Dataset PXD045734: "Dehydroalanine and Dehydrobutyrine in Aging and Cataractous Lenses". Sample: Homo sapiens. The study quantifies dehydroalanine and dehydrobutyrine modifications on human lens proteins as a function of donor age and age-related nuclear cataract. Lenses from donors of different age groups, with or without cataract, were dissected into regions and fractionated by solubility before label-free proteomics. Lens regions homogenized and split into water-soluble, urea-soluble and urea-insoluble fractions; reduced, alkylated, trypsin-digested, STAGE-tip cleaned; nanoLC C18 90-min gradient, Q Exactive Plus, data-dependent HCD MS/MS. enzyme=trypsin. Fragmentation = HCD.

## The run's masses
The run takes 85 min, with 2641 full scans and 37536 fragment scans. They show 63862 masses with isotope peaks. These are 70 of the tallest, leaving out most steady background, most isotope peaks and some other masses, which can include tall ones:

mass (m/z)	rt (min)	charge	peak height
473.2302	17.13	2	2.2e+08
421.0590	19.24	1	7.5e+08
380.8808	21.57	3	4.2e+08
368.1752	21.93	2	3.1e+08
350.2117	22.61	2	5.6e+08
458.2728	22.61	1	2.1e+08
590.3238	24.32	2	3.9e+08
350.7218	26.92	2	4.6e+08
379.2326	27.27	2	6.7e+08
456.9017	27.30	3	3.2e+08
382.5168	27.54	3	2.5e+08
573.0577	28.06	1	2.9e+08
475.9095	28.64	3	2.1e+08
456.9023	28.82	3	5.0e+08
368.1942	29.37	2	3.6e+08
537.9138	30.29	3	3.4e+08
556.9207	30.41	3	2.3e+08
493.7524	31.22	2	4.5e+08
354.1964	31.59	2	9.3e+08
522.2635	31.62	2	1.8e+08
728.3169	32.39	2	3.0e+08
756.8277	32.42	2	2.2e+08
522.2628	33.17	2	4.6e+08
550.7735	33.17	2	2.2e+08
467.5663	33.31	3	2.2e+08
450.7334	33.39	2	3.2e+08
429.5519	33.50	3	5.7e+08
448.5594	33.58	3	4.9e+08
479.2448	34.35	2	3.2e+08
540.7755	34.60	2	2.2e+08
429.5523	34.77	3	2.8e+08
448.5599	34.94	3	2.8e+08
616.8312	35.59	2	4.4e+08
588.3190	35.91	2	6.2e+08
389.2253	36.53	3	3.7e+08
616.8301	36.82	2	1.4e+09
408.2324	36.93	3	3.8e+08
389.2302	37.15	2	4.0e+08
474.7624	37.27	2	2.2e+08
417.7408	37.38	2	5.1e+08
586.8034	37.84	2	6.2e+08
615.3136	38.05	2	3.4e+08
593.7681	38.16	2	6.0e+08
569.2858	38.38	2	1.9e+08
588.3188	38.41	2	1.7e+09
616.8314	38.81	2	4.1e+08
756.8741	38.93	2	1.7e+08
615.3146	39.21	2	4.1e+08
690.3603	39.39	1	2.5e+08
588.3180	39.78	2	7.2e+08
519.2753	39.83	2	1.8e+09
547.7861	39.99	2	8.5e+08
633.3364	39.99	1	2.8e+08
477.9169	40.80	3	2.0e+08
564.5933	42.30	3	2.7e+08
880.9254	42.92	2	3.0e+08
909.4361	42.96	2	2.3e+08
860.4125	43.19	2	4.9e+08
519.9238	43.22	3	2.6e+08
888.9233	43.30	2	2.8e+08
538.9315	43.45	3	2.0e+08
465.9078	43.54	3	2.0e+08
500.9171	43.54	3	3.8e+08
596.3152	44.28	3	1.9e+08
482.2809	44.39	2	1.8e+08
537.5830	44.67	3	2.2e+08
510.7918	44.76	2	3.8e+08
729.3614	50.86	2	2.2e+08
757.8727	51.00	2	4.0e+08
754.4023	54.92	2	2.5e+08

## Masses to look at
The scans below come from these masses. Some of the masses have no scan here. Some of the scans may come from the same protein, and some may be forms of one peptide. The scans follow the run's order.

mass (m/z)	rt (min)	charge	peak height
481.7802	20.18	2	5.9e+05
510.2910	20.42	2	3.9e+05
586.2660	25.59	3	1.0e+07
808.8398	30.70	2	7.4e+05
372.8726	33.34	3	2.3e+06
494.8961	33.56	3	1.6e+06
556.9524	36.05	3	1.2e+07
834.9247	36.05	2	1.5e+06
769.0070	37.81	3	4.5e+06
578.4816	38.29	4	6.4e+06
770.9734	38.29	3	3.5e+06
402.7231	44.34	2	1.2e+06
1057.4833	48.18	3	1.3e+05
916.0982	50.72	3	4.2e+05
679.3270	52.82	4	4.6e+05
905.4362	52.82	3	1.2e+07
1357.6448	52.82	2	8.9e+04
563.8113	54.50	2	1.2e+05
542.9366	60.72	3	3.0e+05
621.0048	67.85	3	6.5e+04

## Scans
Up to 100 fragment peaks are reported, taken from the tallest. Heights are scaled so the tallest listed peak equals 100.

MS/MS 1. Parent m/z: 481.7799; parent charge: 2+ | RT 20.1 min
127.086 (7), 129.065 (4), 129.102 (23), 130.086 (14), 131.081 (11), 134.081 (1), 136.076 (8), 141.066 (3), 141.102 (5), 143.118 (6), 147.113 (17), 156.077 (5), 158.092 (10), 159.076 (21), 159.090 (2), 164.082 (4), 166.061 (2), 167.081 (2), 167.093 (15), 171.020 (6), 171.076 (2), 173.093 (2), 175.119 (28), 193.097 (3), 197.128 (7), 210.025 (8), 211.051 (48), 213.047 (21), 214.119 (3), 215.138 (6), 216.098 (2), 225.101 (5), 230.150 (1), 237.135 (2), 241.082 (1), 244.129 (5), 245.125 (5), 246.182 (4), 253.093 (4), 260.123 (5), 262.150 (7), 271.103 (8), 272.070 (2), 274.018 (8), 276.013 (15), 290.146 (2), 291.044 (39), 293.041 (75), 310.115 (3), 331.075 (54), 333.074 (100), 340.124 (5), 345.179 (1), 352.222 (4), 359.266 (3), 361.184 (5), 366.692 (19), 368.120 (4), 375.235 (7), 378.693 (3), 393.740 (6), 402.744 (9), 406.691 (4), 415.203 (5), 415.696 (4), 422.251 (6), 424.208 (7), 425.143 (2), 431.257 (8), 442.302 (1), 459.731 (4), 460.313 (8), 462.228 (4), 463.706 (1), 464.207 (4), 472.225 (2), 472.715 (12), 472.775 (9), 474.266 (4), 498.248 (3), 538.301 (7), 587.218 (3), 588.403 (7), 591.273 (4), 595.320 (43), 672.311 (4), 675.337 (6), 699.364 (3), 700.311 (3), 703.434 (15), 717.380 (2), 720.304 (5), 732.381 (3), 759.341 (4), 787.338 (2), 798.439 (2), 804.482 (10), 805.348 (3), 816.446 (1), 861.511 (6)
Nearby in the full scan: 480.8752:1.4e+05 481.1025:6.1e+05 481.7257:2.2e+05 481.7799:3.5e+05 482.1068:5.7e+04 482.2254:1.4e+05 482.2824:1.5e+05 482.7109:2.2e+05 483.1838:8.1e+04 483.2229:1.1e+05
Identified fragments: y1-H2O = 129.102; b2 = 159.076; y1 = 147.113; y6 = 703.434; y1-NH3 = 130.086; a2 = 131.081; y7 = 804.482; precursor-H2O++ = 472.775; y7++ = 402.744; y8++ = 431.257; y4 = 460.313; y5 = 588.403; y8 = 861.511; y8-H2O++ = 422.251; y7-H2O++ = 393.740; b3 = 260.123; y6++ = 352.222; y2 = 246.182; b7-H2O = 699.364; b2-H2O = 141.066; y3 = 359.266; b8-H2O = 798.439; b7 = 717.380; b8 = 816.446; y4-H2O = 442.302
Ranked matches: {"TGTDKTLVK": 0.99}
From: Coactosin-like protein (COTL1, Q14019)

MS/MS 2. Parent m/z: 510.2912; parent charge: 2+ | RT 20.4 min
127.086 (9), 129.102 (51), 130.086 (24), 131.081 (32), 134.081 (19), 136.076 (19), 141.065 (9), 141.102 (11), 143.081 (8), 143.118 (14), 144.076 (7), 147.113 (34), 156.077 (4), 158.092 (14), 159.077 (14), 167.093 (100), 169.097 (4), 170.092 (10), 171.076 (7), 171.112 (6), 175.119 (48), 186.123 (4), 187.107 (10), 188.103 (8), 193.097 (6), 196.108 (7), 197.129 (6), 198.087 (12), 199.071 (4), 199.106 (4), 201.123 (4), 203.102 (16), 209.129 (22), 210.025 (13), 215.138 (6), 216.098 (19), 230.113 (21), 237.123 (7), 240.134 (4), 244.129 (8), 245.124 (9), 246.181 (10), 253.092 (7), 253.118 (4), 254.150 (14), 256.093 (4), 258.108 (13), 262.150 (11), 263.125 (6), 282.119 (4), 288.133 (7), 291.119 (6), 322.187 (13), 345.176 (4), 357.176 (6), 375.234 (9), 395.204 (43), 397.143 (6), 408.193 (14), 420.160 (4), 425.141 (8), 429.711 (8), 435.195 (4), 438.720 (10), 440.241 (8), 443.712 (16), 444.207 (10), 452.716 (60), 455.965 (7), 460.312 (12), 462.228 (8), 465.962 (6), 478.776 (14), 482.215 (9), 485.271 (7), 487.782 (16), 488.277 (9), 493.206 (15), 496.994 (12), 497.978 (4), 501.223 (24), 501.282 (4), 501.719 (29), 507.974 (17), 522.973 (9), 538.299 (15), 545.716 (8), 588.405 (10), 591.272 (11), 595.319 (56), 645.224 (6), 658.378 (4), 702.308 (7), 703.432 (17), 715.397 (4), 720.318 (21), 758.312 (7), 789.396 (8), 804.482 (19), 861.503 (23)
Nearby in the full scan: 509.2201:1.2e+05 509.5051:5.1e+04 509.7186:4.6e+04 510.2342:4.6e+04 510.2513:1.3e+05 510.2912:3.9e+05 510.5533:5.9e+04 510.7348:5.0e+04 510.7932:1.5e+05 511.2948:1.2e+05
Compared with scan 1, the neutral mass is about 57.02 Da heavier. The peaks in common include scan 1's y1, y2, y4, y5, y6, y7 and y8. Shifted by that mass: scan 1's b2 to 216.098.
Identified fragments: y1-H2O = 129.102; y1 = 147.113; a1 = 131.081; y1-NH3 = 130.086; y8 = 861.503; y7 = 804.482; b2 = 216.098; y6 = 703.432; b1 = 159.077; b2-H2O = 198.087; y4 = 460.312; y5 = 588.405; y2 = 246.181; a2 = 188.103; precursor-H2O++ = 501.282
Ranked matches: {"[Carbamidomethyl]-TGTDKTLVK": 0.85, "anything else": 0.15}
From: Coactosin-like protein (COTL1, Q14019)

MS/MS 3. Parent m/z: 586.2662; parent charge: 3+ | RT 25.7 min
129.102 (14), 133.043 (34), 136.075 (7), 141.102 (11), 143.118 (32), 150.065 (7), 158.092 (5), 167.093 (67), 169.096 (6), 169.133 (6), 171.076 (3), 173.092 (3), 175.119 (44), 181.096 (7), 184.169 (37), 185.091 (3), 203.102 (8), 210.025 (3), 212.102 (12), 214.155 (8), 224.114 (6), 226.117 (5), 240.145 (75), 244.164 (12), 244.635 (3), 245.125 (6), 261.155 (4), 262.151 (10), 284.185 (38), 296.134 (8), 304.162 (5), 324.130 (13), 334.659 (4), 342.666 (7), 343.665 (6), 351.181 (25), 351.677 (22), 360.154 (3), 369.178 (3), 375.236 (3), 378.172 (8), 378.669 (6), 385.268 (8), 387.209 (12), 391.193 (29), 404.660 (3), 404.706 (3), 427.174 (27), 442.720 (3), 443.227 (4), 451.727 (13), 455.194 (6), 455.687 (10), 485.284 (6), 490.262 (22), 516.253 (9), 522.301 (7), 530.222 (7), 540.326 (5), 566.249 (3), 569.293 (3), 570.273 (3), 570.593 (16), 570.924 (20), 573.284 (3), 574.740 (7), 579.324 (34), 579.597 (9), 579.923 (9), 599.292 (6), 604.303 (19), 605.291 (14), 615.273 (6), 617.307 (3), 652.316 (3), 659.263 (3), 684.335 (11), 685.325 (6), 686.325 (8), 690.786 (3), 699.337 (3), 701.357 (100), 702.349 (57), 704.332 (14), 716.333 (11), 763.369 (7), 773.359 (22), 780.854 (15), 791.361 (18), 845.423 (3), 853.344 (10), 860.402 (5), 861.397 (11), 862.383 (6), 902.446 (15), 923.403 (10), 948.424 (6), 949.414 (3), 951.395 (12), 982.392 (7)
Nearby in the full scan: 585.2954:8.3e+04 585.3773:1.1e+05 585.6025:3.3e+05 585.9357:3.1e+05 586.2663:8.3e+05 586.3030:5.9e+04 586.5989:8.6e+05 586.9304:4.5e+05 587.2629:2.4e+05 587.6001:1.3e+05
Identified fragments: y6 = 701.357; y1 = 175.119; C(cam) immonium = 133.043; y3 = 391.193; y6++ = 351.181; y4 = 490.262; y5 = 604.303; b6-H2O = 791.361; y6-NH3 = 684.335; y7 = 861.397; y6-NH3++ = 342.666; y8 = 948.424; y2 = 304.162; y1-NH3 = 158.092; b2++ = 173.092
Ranked matches: {"[Carbamidomethyl]-RMEFTSSC[Carbamidomethyl]PNVSER": 0.45, "RME[Carbamidomethyl]FTSSC[Carbamidomethyl]PNVSER": 0.15, "anything else": 0.40}
The doubt is over which residue is modified.
From: Beta-crystallin A3 (CRYBA1, P05813), if the peptide is right

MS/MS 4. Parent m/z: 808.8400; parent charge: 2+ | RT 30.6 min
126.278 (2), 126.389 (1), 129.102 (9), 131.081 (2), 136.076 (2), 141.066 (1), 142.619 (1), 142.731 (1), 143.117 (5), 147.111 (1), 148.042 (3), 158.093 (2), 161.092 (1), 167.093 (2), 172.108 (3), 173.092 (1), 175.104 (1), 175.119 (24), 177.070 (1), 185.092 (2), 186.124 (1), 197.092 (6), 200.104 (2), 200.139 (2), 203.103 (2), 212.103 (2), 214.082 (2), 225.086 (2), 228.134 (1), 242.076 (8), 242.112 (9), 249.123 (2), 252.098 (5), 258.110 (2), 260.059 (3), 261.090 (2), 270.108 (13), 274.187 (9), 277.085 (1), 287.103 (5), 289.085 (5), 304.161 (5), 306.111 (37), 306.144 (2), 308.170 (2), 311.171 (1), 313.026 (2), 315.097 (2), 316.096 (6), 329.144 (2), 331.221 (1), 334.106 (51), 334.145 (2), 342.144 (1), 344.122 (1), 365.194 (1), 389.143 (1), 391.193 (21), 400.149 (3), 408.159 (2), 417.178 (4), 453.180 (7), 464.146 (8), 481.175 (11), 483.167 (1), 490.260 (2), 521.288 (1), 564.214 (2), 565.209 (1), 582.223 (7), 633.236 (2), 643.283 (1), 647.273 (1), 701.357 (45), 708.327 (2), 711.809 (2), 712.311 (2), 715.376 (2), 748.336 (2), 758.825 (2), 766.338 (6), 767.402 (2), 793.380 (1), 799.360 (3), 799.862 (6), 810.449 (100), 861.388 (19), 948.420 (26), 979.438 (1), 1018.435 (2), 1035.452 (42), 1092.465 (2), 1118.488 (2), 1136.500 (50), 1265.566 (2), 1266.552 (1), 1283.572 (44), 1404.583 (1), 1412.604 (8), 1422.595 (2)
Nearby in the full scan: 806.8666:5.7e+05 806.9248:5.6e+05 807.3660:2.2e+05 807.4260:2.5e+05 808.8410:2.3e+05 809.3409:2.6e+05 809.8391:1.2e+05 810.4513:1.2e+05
Identified fragments: b2 = 334.106; y10 = 1136.500; y6 = 701.357; y11 = 1283.572; y9 = 1035.452; a2 = 306.111; y8 = 948.420; y1 = 175.119; y3 = 391.193; y7 = 861.388; b2-CH4SO = 270.108; b3 = 481.175; y12 = 1412.604; a3 = 453.180; b4 = 582.223; b2-H2O = 316.096; y2 = 304.161; b3-CH4SO = 417.178; y1-NH3 = 158.093; b4-H2O = 564.214; y4 = 490.260; FT internal = 249.123; y11-H2O = 1265.566; PN internal = 212.103; y9-NH3 = 1018.435; y10-H2O = 1118.488; PNV internal = 311.171; a1 = 177.070; y11-NH3 = 1266.552
Ranked matches: {"[Carbamidomethyl]-M[Oxidation]EFTSSC[Carbamidomethyl]PNVSER": 0.65, "M[Oxidation]E[Carbamidomethyl]FTSSC[Carbamidomethyl]PNVSER": 0.20}
The doubt is over which residue is modified.
From: Beta-crystallin A3 (CRYBA1, P05813)

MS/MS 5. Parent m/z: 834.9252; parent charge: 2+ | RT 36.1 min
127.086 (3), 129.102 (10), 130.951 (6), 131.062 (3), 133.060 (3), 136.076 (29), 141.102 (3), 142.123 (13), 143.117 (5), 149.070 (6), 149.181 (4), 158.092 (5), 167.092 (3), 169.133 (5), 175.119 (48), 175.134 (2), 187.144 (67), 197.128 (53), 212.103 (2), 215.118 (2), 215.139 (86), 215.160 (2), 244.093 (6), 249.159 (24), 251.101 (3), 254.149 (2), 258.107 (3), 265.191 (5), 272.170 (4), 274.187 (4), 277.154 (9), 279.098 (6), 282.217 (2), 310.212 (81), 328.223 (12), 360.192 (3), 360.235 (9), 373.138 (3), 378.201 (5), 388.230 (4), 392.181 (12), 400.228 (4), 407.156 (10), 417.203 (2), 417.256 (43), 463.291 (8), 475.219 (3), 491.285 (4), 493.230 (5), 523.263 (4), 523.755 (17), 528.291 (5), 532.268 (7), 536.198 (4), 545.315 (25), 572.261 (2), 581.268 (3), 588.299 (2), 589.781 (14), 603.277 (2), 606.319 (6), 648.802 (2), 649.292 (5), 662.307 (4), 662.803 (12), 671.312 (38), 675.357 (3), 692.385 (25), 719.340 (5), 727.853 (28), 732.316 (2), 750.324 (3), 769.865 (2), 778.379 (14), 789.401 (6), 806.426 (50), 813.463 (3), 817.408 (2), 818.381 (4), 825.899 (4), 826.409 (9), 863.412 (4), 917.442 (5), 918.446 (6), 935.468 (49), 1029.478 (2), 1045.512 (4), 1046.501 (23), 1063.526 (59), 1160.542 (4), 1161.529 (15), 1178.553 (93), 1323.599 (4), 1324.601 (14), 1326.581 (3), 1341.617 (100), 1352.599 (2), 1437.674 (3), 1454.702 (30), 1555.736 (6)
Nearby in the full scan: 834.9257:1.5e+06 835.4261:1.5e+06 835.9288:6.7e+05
Identified fragments: y10 = 1341.617; y9 = 1178.553; b2 = 215.139; b3-H2O = 310.212; a2 = 187.144; y8 = 1063.526; b2-H2O = 197.128; y6 = 806.426; y7 = 935.468; y1 = 175.119; y3 = 417.256; y10++ = 671.312; y11 = 1454.702; Y immonium = 136.076; y11++ = 727.853; y4 = 545.315; y5 = 692.385; IY-CO internal = 249.159; y8-NH3 = 1046.501; y8-NH3++ = 523.755; y9-NH3 = 1161.529; y9++ = 589.781; y12++ = 778.379; y10-NH3 = 1324.601; IYD internal = 392.181; b3 = 328.223; y10-NH3++ = 662.803; YDQ internal = 407.156; y2 = 360.235; precursor-NH3++ = 826.409; IY internal = 277.154; a4 = 463.291; y8++ = 532.268; YD internal = 279.098; y6-NH3 = 789.401; y7-NH3 = 918.446; DQ internal = 244.093; y12 = 1555.736; b5 = 606.319; y11-NH3++ = 719.340; TIY internal = 378.201; y4-NH3 = 528.291; TIYD internal = 493.230; y1-NH3 = 158.092; y8-H2O++ = 523.263; y3-NH3 = 400.228; y9-H2O = 1160.542; y10-H2O++ = 662.307; y10-H2O = 1323.599; b4 = 491.285; y8-H2O = 1045.512; YDQE internal = 536.198; b7 = 863.412; DQE internal = 373.138; QE internal = 258.107; y11-NH3 = 1437.674; y5-NH3 = 675.357; YD-CO internal = 251.101; y9-NH3++ = 581.268; TIY-H2O internal = 360.192; b5-H2O = 588.299; y12-NH3++ = 769.865
Ranked matches: {"ITIYDQENFQGK[Carbamidomethyl]R": 0.90}
From: Beta-crystallin A3 (CRYBA1, P05813)

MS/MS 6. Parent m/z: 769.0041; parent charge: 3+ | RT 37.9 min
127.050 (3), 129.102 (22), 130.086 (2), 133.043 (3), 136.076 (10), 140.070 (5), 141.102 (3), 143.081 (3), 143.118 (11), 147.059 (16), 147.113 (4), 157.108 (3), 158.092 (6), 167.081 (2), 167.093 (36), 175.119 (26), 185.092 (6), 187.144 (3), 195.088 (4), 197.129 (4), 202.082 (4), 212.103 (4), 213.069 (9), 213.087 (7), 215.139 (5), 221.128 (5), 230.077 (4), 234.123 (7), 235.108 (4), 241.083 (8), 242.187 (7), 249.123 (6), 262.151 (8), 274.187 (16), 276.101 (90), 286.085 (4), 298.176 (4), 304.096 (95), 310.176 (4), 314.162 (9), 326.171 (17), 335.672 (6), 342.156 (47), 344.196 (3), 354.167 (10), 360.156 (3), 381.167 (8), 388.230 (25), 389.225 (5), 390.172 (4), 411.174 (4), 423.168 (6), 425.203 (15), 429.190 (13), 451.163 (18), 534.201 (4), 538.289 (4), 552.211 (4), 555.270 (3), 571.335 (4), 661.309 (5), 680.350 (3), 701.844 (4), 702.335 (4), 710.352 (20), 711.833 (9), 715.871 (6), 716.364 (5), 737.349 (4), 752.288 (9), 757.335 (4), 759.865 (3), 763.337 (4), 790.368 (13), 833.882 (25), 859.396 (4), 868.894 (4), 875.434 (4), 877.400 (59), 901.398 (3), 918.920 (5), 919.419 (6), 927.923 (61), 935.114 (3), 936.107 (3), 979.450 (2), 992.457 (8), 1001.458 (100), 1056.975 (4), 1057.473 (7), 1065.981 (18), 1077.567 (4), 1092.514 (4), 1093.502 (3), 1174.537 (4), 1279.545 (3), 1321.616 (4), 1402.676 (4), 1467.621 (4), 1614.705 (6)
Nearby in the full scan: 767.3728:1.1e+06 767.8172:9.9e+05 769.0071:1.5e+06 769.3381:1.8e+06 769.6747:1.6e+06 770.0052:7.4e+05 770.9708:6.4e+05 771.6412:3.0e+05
Identified fragments: y17++ = 1001.458; b2 = 304.096; a2 = 276.101; y16++ = 927.923; y15++ = 877.400; y1 = 175.119; y3 = 388.230; y14++ = 833.882; y12++ = 710.352; b3 = 451.163; y18++ = 1065.981; y2 = 274.187; a1 = 147.059; y13++ = 790.368; y17-H2O++ = 992.457; y18-NH3++ = 1057.473; FT internal = 249.123; y16-H2O++ M+1 = 919.419; y1-NH3 = 158.092; a3 = 423.168; y16-H2O++ = 918.920; FT-CO internal = 221.128; b2-H2O = 286.085; y12-NH3++ = 701.844; DN internal = 230.077; y18-H2O++ = 1056.975; PN internal = 212.103; y12-NH3 = 1402.676; b4 = 552.211; y9-NH3 = 1092.514; b4-H2O = 534.201; SF internal = 235.108; DN-CO internal = 202.082; y15-NH3++ = 868.894; C(cam) immonium = 133.043; y9++ = 555.270; y1-H2O = 157.108
Ranked matches: {"[Carbamyl]-MEFTSSC[Carbamidomethyl]PNVSERSFDNVR": 0.80, "anything else": 0.20}
From: Beta-crystallin A3 (CRYBA1, P05813), if the peptide is right

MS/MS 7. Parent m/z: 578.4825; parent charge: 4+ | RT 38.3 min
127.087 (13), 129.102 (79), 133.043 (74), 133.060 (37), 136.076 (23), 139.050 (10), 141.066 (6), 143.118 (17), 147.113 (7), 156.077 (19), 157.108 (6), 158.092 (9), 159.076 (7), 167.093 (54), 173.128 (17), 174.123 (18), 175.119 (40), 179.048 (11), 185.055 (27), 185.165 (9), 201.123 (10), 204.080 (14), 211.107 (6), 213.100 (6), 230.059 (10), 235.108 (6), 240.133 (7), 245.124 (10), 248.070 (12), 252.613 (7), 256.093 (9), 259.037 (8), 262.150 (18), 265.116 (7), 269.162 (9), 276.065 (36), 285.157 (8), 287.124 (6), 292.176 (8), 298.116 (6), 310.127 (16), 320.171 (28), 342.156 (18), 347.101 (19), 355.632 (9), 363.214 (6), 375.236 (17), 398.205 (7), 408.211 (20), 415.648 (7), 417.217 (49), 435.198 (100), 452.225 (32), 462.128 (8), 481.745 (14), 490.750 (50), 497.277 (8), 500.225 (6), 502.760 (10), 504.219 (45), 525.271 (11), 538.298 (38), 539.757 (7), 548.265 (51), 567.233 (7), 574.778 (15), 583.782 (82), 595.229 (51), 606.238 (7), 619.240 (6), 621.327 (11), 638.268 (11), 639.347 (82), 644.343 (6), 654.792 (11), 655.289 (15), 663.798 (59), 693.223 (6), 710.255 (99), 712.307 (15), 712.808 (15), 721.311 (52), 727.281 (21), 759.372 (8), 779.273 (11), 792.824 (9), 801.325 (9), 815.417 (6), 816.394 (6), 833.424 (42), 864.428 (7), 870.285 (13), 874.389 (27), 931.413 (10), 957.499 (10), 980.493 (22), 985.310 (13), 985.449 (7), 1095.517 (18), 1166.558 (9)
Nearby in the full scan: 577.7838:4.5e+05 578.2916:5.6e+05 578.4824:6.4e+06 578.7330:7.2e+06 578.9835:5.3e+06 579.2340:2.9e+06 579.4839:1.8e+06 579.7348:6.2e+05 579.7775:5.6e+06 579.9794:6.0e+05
Identified fragments: b3 = 435.198; b5 = 710.255; y5 = 639.347; y9++ = 583.782; C(cam) immonium = 133.043; y10++ = 663.798; y11++ = 721.311; b4 = 595.229; y8++ = 548.265; y7++ = 490.750; y6++ = 417.217; y6 = 833.424; y1 = 175.119; y4 = 538.298; DC[Carbamidomethyl] internal = 276.065; b2 = 320.171; Y immonium = 136.076; y7 = 980.493; y6-H2O++ = 408.211; DC[Carbamidomethyl]A internal = 347.101; y8 = 1095.517; y2 = 262.150; FH[Carbamidomethyl] internal = 342.156; LS-CO internal = 173.128; y3 = 375.236; y11-H2O++ M+1 = 712.808; y11-H2O++ = 712.307; y9-H2O++ = 574.778; y10-NH3++ = 655.289; y7-H2O++ = 481.745; b7 = 985.310; b6 = 870.285; DC[Carbamidomethyl]-CO internal = 248.070; y10-H2O++ = 654.792; y2-NH3 = 245.124; LS internal = 201.123; y9 = 1166.558; b5++ = 355.632; y12++ = 801.325; y1-NH3 = 158.092; a2 = 292.176; DC[Carbamidomethyl]AD internal = 462.128; TY internal = 265.116; a4 = 567.233; y6-H2O = 815.417; y6-NH3 = 816.394; b5-NH3 = 693.223; y1-H2O = 157.108; b4++ = 298.116
Ranked matches: {"RYDC[Carbamidomethyl]DC[Carbamidomethyl]DC[Carbamidomethyl]ADFH[Carbamidomethyl]TYLSR": 0.90}
From: Gamma-crystallin S (CRYGS, P22914)

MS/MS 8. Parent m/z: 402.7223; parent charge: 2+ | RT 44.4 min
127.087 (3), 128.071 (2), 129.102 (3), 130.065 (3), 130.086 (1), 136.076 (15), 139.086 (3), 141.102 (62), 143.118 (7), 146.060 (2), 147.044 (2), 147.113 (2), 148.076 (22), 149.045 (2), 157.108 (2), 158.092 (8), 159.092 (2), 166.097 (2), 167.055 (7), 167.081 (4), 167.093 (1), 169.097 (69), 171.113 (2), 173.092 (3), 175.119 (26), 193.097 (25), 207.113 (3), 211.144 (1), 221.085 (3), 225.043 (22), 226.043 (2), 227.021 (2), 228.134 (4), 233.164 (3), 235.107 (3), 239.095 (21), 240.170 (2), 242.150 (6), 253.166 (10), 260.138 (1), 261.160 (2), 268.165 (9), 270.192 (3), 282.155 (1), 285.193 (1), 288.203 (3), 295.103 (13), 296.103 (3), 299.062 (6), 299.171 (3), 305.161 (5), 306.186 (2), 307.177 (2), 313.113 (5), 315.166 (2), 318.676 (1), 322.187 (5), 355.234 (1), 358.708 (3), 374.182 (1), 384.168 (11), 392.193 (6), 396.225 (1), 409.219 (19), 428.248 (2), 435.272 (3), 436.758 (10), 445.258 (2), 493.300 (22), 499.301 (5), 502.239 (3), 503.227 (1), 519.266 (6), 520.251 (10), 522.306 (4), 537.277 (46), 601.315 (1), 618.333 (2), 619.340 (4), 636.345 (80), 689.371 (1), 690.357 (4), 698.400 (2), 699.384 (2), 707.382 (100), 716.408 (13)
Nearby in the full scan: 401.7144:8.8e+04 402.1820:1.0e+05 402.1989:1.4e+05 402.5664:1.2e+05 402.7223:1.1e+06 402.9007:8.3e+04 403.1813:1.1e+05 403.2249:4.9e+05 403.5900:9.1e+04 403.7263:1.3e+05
Identified fragments: y6 = 707.382; y5 = 636.345; b2 = 169.097; a2 = 141.102; y4 = 537.277; y1 = 175.119; y3 = 409.219; y4-NH3 = 520.251; b3 = 268.165; y1-NH3 = 158.092; AV-CO internal = 143.118; y4-H2O = 519.266; y3-NH3 = 392.193; y2 = 322.187; y2-NH3 = 305.161; y6-NH3 = 690.357; VQ internal = 228.134; SF internal = 235.107; AVQ internal = 299.171; SF-CO internal = 207.113; y1-H2O = 157.108; VQS internal = 315.166; AV internal = 171.113; a3 = 240.170; y5-H2O = 618.333; y6-H2O = 689.371; b4 = 396.225; y4-H2O++ = 260.138; y5++ = 318.676
Ranked matches: {"PAVQSFR": 0.99}
From: Gamma-crystallin S (CRYGS, P22914)

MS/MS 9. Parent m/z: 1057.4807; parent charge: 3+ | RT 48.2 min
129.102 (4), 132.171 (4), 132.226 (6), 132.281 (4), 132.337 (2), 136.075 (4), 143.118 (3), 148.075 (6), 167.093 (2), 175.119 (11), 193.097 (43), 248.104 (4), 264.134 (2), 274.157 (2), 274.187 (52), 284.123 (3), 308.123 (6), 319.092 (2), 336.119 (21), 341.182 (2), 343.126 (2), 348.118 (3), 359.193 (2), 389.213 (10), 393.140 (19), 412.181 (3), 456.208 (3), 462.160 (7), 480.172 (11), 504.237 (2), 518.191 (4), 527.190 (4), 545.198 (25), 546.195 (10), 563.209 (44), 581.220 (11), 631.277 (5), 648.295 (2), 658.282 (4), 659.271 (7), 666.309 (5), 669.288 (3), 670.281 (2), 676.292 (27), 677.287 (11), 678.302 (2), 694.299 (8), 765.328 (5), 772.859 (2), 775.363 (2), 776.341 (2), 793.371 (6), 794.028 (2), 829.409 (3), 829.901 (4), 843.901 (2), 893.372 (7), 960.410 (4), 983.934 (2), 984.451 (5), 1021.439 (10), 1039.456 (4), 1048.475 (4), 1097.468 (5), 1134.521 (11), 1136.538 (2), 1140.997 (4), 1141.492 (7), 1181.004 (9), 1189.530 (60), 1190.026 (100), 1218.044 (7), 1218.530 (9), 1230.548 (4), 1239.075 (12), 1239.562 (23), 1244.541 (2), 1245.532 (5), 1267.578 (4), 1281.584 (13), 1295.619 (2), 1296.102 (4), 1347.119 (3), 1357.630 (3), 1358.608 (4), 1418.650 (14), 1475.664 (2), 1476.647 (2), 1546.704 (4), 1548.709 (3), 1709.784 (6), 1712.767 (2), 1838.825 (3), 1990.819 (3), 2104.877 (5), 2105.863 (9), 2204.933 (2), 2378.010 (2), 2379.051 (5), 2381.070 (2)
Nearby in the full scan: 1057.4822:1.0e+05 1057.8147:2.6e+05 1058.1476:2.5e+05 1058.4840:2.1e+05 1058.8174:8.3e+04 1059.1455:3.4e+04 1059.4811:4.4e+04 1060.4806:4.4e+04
Identified fragments: y20++ M+1 = 1190.026; y20++ = 1189.530; y2 = 274.187; b5-H2O = 563.209; a1 = 193.097; b6-H2O = 676.292; b2 = 336.119; b3 = 393.140; y11 = 1418.650; y10 = 1281.584; y21++ = 1239.075; y9 = 1134.521; b5 = 581.220; y1 = 175.119; b4 = 480.172; y3 = 389.213; y8 = 1021.439; y20-NH3++ = 1181.004; b6 = 694.299; y7 = 893.372; b4-H2O = 462.160; y19++ M+1 = 1141.492; y13 = 1709.784; b7 = 793.371; a2 = 308.123; a6 = 666.309; y6 = 765.328; Y immonium = 136.075; y19++ = 1140.997; y12 = 1546.704; y21-NH3++ = 1230.548; y17-NH3++ = 1039.456; PGEQ internal = 412.181; PGE internal = 284.123; y14 = 1838.825; GSTI internal = 359.193; y26++ = 1475.664; y20 = 2378.010; y4 = 504.237; b7-H2O = 775.363; y22++ = 1295.619; b12-NH3 = 1244.541; y16++ = 983.934
Ranked matches: {"[Carbamidomethyl]-YDGSTIVPGEQGAEYQHFIQQC[Carbamidomethyl]TDDVR": 0.85, "anything else": 0.15}
From: Coactosin-like protein (COTL1, Q14019)

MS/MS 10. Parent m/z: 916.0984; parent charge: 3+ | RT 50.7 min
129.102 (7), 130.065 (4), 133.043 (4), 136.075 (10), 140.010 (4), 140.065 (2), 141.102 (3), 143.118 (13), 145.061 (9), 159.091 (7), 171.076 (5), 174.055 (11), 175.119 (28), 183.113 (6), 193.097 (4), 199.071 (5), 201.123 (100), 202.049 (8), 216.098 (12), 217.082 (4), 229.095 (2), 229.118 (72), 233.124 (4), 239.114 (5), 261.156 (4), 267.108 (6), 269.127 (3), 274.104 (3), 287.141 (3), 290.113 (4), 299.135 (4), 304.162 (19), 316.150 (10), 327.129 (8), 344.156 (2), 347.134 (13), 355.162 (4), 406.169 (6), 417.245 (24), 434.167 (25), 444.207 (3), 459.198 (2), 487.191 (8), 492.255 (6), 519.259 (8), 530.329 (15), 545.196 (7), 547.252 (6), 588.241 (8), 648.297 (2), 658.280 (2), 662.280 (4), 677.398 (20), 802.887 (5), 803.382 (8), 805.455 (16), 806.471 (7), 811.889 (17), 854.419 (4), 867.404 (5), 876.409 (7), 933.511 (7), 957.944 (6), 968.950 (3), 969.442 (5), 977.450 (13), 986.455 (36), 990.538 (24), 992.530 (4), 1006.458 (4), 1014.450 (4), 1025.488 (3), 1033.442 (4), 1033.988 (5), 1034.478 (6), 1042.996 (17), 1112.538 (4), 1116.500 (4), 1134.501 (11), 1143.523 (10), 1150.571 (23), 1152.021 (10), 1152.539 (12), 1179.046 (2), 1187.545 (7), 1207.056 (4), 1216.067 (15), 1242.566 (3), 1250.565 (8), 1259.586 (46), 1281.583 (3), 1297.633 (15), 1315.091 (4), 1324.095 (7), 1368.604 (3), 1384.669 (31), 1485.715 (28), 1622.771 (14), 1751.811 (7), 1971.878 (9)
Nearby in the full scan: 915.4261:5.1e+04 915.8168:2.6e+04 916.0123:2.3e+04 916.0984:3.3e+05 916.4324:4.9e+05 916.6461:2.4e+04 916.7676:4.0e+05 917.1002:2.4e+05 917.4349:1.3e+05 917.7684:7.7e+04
Identified fragments: a2 = 201.123; b2 = 229.118; y21++ = 1259.586; y16++ = 986.455; y11 = 1384.669; y12 = 1485.715; y1 = 175.119; SGAW[Dioxidation] internal = 434.167; y8 = 990.538; y3 = 417.245; y9 = 1150.571; y5 = 677.398; y2 = 304.162; y17++ = 1042.996; y13++ = 811.889; y6 = 805.455; y20++ = 1216.067; y10 = 1297.633; y4 = 530.329; y13 = 1622.771; GAW[Dioxidation] internal = 347.134; SGA internal = 216.098; b3 = 316.150; y18-NH3++ = 1143.523; y18++ = 1152.021; Y immonium = 136.075; y16 = 1971.878; SG internal = 145.061; y21-H2O++ = 1250.565; y13-NH3++ = 803.382; GYEH internal = 487.191; y7 = 933.511; W immonium = 159.091; y14 = 1751.811; y22++ = 1324.095; y19++ = 1187.545; y14++ = 876.409; y17-NH3++ = 1034.478; EH internal = 267.108; y15++ = 957.944; y13-H2O++ = 802.887; HT internal = 239.114; y17-H2O++ = 1033.988; y14-H2O++ = 867.404; ES-H2O internal = 199.071; ES internal = 217.082; AW[Dioxidation] internal = 290.113; y22-H2O++ = 1315.091; b6 = 662.280; y20-H2O++ = 1207.056; b4-H2O = 355.162; C(cam) immonium = 133.043; ESG internal = 274.104; b5 = 444.207; y19-NH3++ = 1179.046
Ranked matches: {"VESGAW[Dioxidation]IGYEHTSFC[Carbamidomethyl]GQQFILER": 0.90}
From: Beta-crystallin A3 (CRYBA1, P05813)

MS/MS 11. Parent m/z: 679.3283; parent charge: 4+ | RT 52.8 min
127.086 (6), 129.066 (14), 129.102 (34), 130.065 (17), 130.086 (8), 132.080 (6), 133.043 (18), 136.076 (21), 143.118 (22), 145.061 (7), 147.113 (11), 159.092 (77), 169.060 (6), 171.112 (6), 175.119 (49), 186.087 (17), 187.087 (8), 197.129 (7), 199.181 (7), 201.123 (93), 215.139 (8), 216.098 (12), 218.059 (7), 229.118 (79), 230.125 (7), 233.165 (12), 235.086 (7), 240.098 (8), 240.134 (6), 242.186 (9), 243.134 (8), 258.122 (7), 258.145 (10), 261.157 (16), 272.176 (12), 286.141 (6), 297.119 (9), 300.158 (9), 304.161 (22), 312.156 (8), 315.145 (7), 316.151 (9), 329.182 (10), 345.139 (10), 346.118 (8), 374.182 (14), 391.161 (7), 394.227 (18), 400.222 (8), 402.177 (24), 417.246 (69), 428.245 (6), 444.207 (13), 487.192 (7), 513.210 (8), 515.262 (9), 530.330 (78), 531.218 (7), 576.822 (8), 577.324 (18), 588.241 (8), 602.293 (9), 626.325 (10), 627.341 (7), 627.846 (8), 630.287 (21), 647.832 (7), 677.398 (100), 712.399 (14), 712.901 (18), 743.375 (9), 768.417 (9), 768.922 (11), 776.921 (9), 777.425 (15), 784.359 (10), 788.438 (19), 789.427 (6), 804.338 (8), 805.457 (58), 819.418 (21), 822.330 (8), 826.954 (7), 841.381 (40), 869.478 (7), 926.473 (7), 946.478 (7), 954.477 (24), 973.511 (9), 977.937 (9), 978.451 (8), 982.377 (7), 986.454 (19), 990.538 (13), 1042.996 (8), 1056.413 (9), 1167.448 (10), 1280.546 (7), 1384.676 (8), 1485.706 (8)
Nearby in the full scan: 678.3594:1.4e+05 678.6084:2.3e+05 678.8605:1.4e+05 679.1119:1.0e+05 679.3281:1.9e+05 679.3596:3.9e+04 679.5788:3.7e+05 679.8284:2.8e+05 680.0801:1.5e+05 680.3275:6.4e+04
Compared with scan 10, this peptide measures about 31.99 Da lighter. Shared peaks include scan 10's y4, y5, y6, y8, y11, y12, y16++ and y17++. Shifted by that mass: scan 10's b6 to 630.287.
Identified fragments: y5 = 677.398; a2 = 201.123; b2 = 229.118; y4 = 530.330; W immonium = 159.092; y3 = 417.246; y6 = 805.457; y1 = 175.119; SGAW internal = 402.177; IG-CO internal = 143.118; y2 = 304.161; Y immonium = 136.076; b6 = 630.287; y6-NH3 = 788.438; y16++ = 986.454; C(cam) immonium = 133.043; y6-H2O++ = 394.227; GQ internal = 186.087; GA internal = 129.066; b5 = 444.207; y8 = 990.538; SGA internal = 216.098; ESGA internal = 345.139; b7 = 743.375; a6 = 602.293; y16-NH3++ = 977.937; b3 = 316.151; y8-NH3 = 973.511; y11 = 1384.676; LE-CO internal = 215.139; y12 = 1485.706; y17++ = 1042.996; y3-NH3 = 400.222; LE internal = 243.134; C[Carbamidomethyl]GQ internal = 346.118; GAW internal = 315.145; YEHT internal = 531.218; AW internal = 258.122; SG internal = 145.061; GYEH internal = 487.192; C[Carbamidomethyl]G internal = 218.059; IG internal = 171.112
Ranked matches: {"VESGAWIGYEHTSFC[Carbamidomethyl]GQQFILER": 0.99}
From: Beta-crystallin A3 (CRYBA1, P05813)

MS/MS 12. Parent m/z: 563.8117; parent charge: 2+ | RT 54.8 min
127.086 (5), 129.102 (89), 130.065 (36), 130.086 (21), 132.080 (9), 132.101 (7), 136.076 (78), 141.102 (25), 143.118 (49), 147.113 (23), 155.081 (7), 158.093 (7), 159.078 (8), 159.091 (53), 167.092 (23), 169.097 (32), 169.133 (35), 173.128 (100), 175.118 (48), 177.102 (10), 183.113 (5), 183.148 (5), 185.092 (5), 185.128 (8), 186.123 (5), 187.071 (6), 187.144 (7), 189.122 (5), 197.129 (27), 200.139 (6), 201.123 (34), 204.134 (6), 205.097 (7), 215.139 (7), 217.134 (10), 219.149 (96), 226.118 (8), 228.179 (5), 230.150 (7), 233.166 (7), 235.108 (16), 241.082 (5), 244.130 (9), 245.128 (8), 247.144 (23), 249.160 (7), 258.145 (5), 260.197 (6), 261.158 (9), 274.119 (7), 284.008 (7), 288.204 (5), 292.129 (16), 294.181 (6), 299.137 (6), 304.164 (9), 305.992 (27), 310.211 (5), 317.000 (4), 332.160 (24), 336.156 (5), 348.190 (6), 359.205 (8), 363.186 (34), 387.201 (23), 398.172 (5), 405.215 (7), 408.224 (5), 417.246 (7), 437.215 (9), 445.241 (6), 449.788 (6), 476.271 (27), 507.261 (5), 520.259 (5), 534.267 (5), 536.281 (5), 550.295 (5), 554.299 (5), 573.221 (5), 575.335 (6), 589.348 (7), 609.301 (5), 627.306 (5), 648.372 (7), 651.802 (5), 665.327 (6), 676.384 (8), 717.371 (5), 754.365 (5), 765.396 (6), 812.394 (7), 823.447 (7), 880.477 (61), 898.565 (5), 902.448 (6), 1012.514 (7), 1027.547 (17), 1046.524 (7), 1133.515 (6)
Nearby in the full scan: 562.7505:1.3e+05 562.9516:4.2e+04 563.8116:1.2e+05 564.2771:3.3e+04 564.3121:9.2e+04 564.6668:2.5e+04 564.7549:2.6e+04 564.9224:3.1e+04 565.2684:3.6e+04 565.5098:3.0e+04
Identified fragments: a2 = 219.149; y1-H2O = 129.102; y8 = 880.477; y3 = 363.186; y4 = 476.271; y1 = 147.113; b2 = 247.144; y1-NH3 = 130.086; y9 = 1027.547; GFS internal = 292.129; y2-H2O = 244.130; b3 = 304.164; y6 = 676.384; GFSL internal = 405.215; GFS-H2O internal = 274.119; y7 = 823.447; y5 = 589.348; FSL internal = 348.190; b5-H2O = 520.259
Ranked matches: {"VFGFSLITN[Deamidated]K": 0.90}
From: Purine nucleoside phosphorylase (PNP, P00491)

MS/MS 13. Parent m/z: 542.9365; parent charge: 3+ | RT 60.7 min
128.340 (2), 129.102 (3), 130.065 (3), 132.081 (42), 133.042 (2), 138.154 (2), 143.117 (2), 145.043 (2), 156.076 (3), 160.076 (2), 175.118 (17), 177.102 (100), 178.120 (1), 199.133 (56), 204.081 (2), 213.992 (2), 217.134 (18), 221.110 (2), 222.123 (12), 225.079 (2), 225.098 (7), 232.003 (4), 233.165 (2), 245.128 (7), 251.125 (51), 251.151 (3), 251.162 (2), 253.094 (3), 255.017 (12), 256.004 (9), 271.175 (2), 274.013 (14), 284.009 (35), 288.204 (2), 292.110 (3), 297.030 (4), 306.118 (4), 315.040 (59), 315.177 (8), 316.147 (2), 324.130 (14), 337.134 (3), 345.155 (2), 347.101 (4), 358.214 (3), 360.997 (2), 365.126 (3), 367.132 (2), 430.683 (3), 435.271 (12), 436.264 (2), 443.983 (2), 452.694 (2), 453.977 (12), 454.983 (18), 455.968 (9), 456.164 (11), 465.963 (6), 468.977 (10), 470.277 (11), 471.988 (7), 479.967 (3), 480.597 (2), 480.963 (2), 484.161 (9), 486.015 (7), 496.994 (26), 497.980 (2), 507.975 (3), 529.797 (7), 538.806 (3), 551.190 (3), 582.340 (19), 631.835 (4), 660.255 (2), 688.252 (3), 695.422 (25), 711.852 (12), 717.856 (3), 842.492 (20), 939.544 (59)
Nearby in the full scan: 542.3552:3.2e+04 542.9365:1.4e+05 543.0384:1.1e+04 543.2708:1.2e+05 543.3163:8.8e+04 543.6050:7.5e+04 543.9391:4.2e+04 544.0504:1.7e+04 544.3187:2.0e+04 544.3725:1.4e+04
Identified fragments: a1 = 177.102; y7 = 939.544; y5 = 695.422; y6 = 842.492; y4 = 582.340; y1 = 175.118; ADH internal = 324.130; y3 = 435.271; y11++ = 711.852; y7++ = 470.277; C[Carbamidomethyl]ADH internal = 484.161; y10++ = 631.835; C[Carbamidomethyl]AD internal = 347.101; b2 = 365.126; PFL internal = 358.214; b5 = 688.252; a2 = 337.134; y8++ = 538.806; b4 = 551.190; a5 = 660.255; y2-NH3 = 271.175; y2 = 288.204; C(cam) immonium = 133.042
Ranked matches: {"[Carbamidomethyl]-FC[Carbamidomethyl]ADHPFLFFIR": 0.90}
From: Serpin B8 (SERPINB8, P50452) (or a close relative)

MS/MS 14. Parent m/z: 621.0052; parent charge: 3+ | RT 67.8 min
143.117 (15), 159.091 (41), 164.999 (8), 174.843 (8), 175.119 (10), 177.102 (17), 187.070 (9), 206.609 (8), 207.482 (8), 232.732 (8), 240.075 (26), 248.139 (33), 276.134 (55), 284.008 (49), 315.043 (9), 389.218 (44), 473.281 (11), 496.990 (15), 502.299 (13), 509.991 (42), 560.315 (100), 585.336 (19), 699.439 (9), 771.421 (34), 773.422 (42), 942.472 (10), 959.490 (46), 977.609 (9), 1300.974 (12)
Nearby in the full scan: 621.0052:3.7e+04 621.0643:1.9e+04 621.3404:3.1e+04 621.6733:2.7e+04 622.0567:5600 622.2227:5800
Identified fragments: y5 = 560.315; b2 = 276.134; y9 = 959.490; b3 = 389.218; y7 = 773.422; W immonium = 159.091; b6-H2O = 771.421; a2 = 248.139; b5-H2O = 585.336; a1 = 177.102; b4 = 502.299; y4 = 473.281; y1 = 175.119; y9-NH3 = 942.472; GE internal = 187.070
Ranked matches: {"[Carbamidomethyl]-FALITWIGENVSGLQR": 0.70, "anything else": 0.30}
From: Coactosin-like protein (COTL1, Q14019), if the peptide is right

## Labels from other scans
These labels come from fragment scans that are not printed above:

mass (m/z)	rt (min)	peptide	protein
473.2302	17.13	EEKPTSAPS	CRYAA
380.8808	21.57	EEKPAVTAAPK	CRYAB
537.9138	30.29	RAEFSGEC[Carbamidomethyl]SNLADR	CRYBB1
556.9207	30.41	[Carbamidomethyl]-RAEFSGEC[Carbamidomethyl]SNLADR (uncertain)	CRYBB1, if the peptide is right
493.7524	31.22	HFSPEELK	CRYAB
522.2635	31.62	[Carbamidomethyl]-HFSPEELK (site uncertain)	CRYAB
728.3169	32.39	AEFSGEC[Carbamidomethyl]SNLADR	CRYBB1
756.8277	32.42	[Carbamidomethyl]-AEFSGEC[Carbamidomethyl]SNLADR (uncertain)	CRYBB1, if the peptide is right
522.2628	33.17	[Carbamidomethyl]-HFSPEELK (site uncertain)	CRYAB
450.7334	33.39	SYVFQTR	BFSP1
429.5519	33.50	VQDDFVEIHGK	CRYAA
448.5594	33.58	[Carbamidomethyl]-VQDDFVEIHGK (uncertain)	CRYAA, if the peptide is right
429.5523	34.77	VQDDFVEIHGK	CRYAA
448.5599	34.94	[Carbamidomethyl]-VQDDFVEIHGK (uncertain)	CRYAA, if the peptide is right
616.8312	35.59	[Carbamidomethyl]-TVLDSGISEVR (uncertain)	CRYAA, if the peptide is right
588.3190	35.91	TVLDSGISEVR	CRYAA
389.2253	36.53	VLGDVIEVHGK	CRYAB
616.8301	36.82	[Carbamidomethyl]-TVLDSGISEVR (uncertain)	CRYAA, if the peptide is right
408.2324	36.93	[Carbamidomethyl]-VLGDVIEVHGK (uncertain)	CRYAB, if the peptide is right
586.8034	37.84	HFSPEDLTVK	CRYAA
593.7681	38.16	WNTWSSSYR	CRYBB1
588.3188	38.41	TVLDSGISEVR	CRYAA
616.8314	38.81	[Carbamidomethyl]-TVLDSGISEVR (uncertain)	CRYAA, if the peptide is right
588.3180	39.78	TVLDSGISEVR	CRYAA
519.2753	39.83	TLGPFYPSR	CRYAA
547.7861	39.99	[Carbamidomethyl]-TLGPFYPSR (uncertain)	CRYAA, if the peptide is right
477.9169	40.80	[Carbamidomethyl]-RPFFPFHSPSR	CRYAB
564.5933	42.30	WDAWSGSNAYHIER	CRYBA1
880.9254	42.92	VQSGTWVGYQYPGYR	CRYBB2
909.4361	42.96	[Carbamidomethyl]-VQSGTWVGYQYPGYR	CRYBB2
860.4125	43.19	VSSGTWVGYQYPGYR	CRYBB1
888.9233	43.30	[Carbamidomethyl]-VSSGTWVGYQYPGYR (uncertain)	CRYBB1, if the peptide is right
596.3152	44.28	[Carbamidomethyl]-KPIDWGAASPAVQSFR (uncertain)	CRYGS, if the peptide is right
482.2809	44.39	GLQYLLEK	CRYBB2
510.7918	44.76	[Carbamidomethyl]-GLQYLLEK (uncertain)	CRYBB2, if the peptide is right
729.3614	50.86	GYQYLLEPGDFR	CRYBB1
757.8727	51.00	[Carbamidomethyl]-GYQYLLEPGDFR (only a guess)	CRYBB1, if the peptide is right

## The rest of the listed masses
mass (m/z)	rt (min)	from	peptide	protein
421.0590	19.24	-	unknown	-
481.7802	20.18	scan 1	TGTDKTLVK	COTL1
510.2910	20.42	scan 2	[Carbamidomethyl]-TGTDKTLVK	COTL1
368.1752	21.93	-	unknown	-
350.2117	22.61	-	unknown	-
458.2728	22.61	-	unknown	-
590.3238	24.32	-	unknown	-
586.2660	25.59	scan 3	[Carbamidomethyl]-RMEFTSSC[Carbamidomethyl]PNVSER (only a guess)	CRYBA1, if the peptide is right
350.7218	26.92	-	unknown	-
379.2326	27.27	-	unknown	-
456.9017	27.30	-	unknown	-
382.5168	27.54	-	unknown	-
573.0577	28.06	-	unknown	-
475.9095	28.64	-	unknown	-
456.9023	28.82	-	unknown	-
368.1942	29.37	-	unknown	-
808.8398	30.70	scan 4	[Carbamidomethyl]-M[Oxidation]EFTSSC[Carbamidomethyl]PNVSER (site uncertain)	CRYBA1
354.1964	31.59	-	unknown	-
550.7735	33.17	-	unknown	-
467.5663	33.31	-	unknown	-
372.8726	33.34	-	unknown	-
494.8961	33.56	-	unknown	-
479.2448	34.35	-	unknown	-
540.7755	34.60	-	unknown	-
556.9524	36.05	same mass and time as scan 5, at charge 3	ITIYDQENFQGK[Carbamidomethyl]R	CRYBA1
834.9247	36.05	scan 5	ITIYDQENFQGK[Carbamidomethyl]R	CRYBA1
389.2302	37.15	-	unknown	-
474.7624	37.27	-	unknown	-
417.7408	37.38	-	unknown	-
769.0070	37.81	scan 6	[Carbamyl]-MEFTSSC[Carbamidomethyl]PNVSERSFDNVR (uncertain)	CRYBA1, if the peptide is right
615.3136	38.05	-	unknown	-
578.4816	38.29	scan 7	RYDC[Carbamidomethyl]DC[Carbamidomethyl]DC[Carbamidomethyl]ADFH[Carbamidomethyl]TYLSR	CRYGS
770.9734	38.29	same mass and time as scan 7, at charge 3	RYDC[Carbamidomethyl]DC[Carbamidomethyl]DC[Carbamidomethyl]ADFH[Carbamidomethyl]TYLSR	CRYGS
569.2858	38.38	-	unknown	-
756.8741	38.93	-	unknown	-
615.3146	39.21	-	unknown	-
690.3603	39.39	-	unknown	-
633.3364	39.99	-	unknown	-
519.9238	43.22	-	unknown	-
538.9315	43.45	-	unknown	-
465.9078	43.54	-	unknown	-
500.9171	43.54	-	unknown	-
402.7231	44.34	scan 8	PAVQSFR	CRYGS
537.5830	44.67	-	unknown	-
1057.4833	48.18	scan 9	[Carbamidomethyl]-YDGSTIVPGEQGAEYQHFIQQC[Carbamidomethyl]TDDVR	COTL1
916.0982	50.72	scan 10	VESGAW[Dioxidation]IGYEHTSFC[Carbamidomethyl]GQQFILER	CRYBA1
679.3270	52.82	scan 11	VESGAWIGYEHTSFC[Carbamidomethyl]GQQFILER	CRYBA1
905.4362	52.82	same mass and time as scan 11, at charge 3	VESGAWIGYEHTSFC[Carbamidomethyl]GQQFILER	CRYBA1
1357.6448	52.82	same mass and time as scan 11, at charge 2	VESGAWIGYEHTSFC[Carbamidomethyl]GQQFILER	CRYBA1
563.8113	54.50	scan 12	VFGFSLITN[Deamidated]K	PNP
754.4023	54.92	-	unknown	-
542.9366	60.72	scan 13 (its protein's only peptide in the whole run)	[Carbamidomethyl]-FC[Carbamidomethyl]ADHPFLFFIR	SERPINB8 (or a close relative) (rests on one peptide)
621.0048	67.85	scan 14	[Carbamidomethyl]-FALITWIGENVSGLQR (uncertain)	COTL1, if the peptide is right

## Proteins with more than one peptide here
- Scans 1, 2 and 9: 2 peptides of Coactosin-like protein (COTL1, Q14019). These scans cover residues 31-57 and 94-102 of its 142 residues. Scan 14 may belong here too.
- Scans 4, 5, 10 and 11: 3 peptides of Beta-crystallin A3 (CRYBA1, P05813). These scans cover residues 33-58 and 68-90 of its 215 residues. Scans 3 and 6 may belong here too.
- Scans 7 and 8: 2 peptides of Gamma-crystallin S (CRYGS, P22914). These scans cover residues 20-36 and 168-174 of its 178 residues.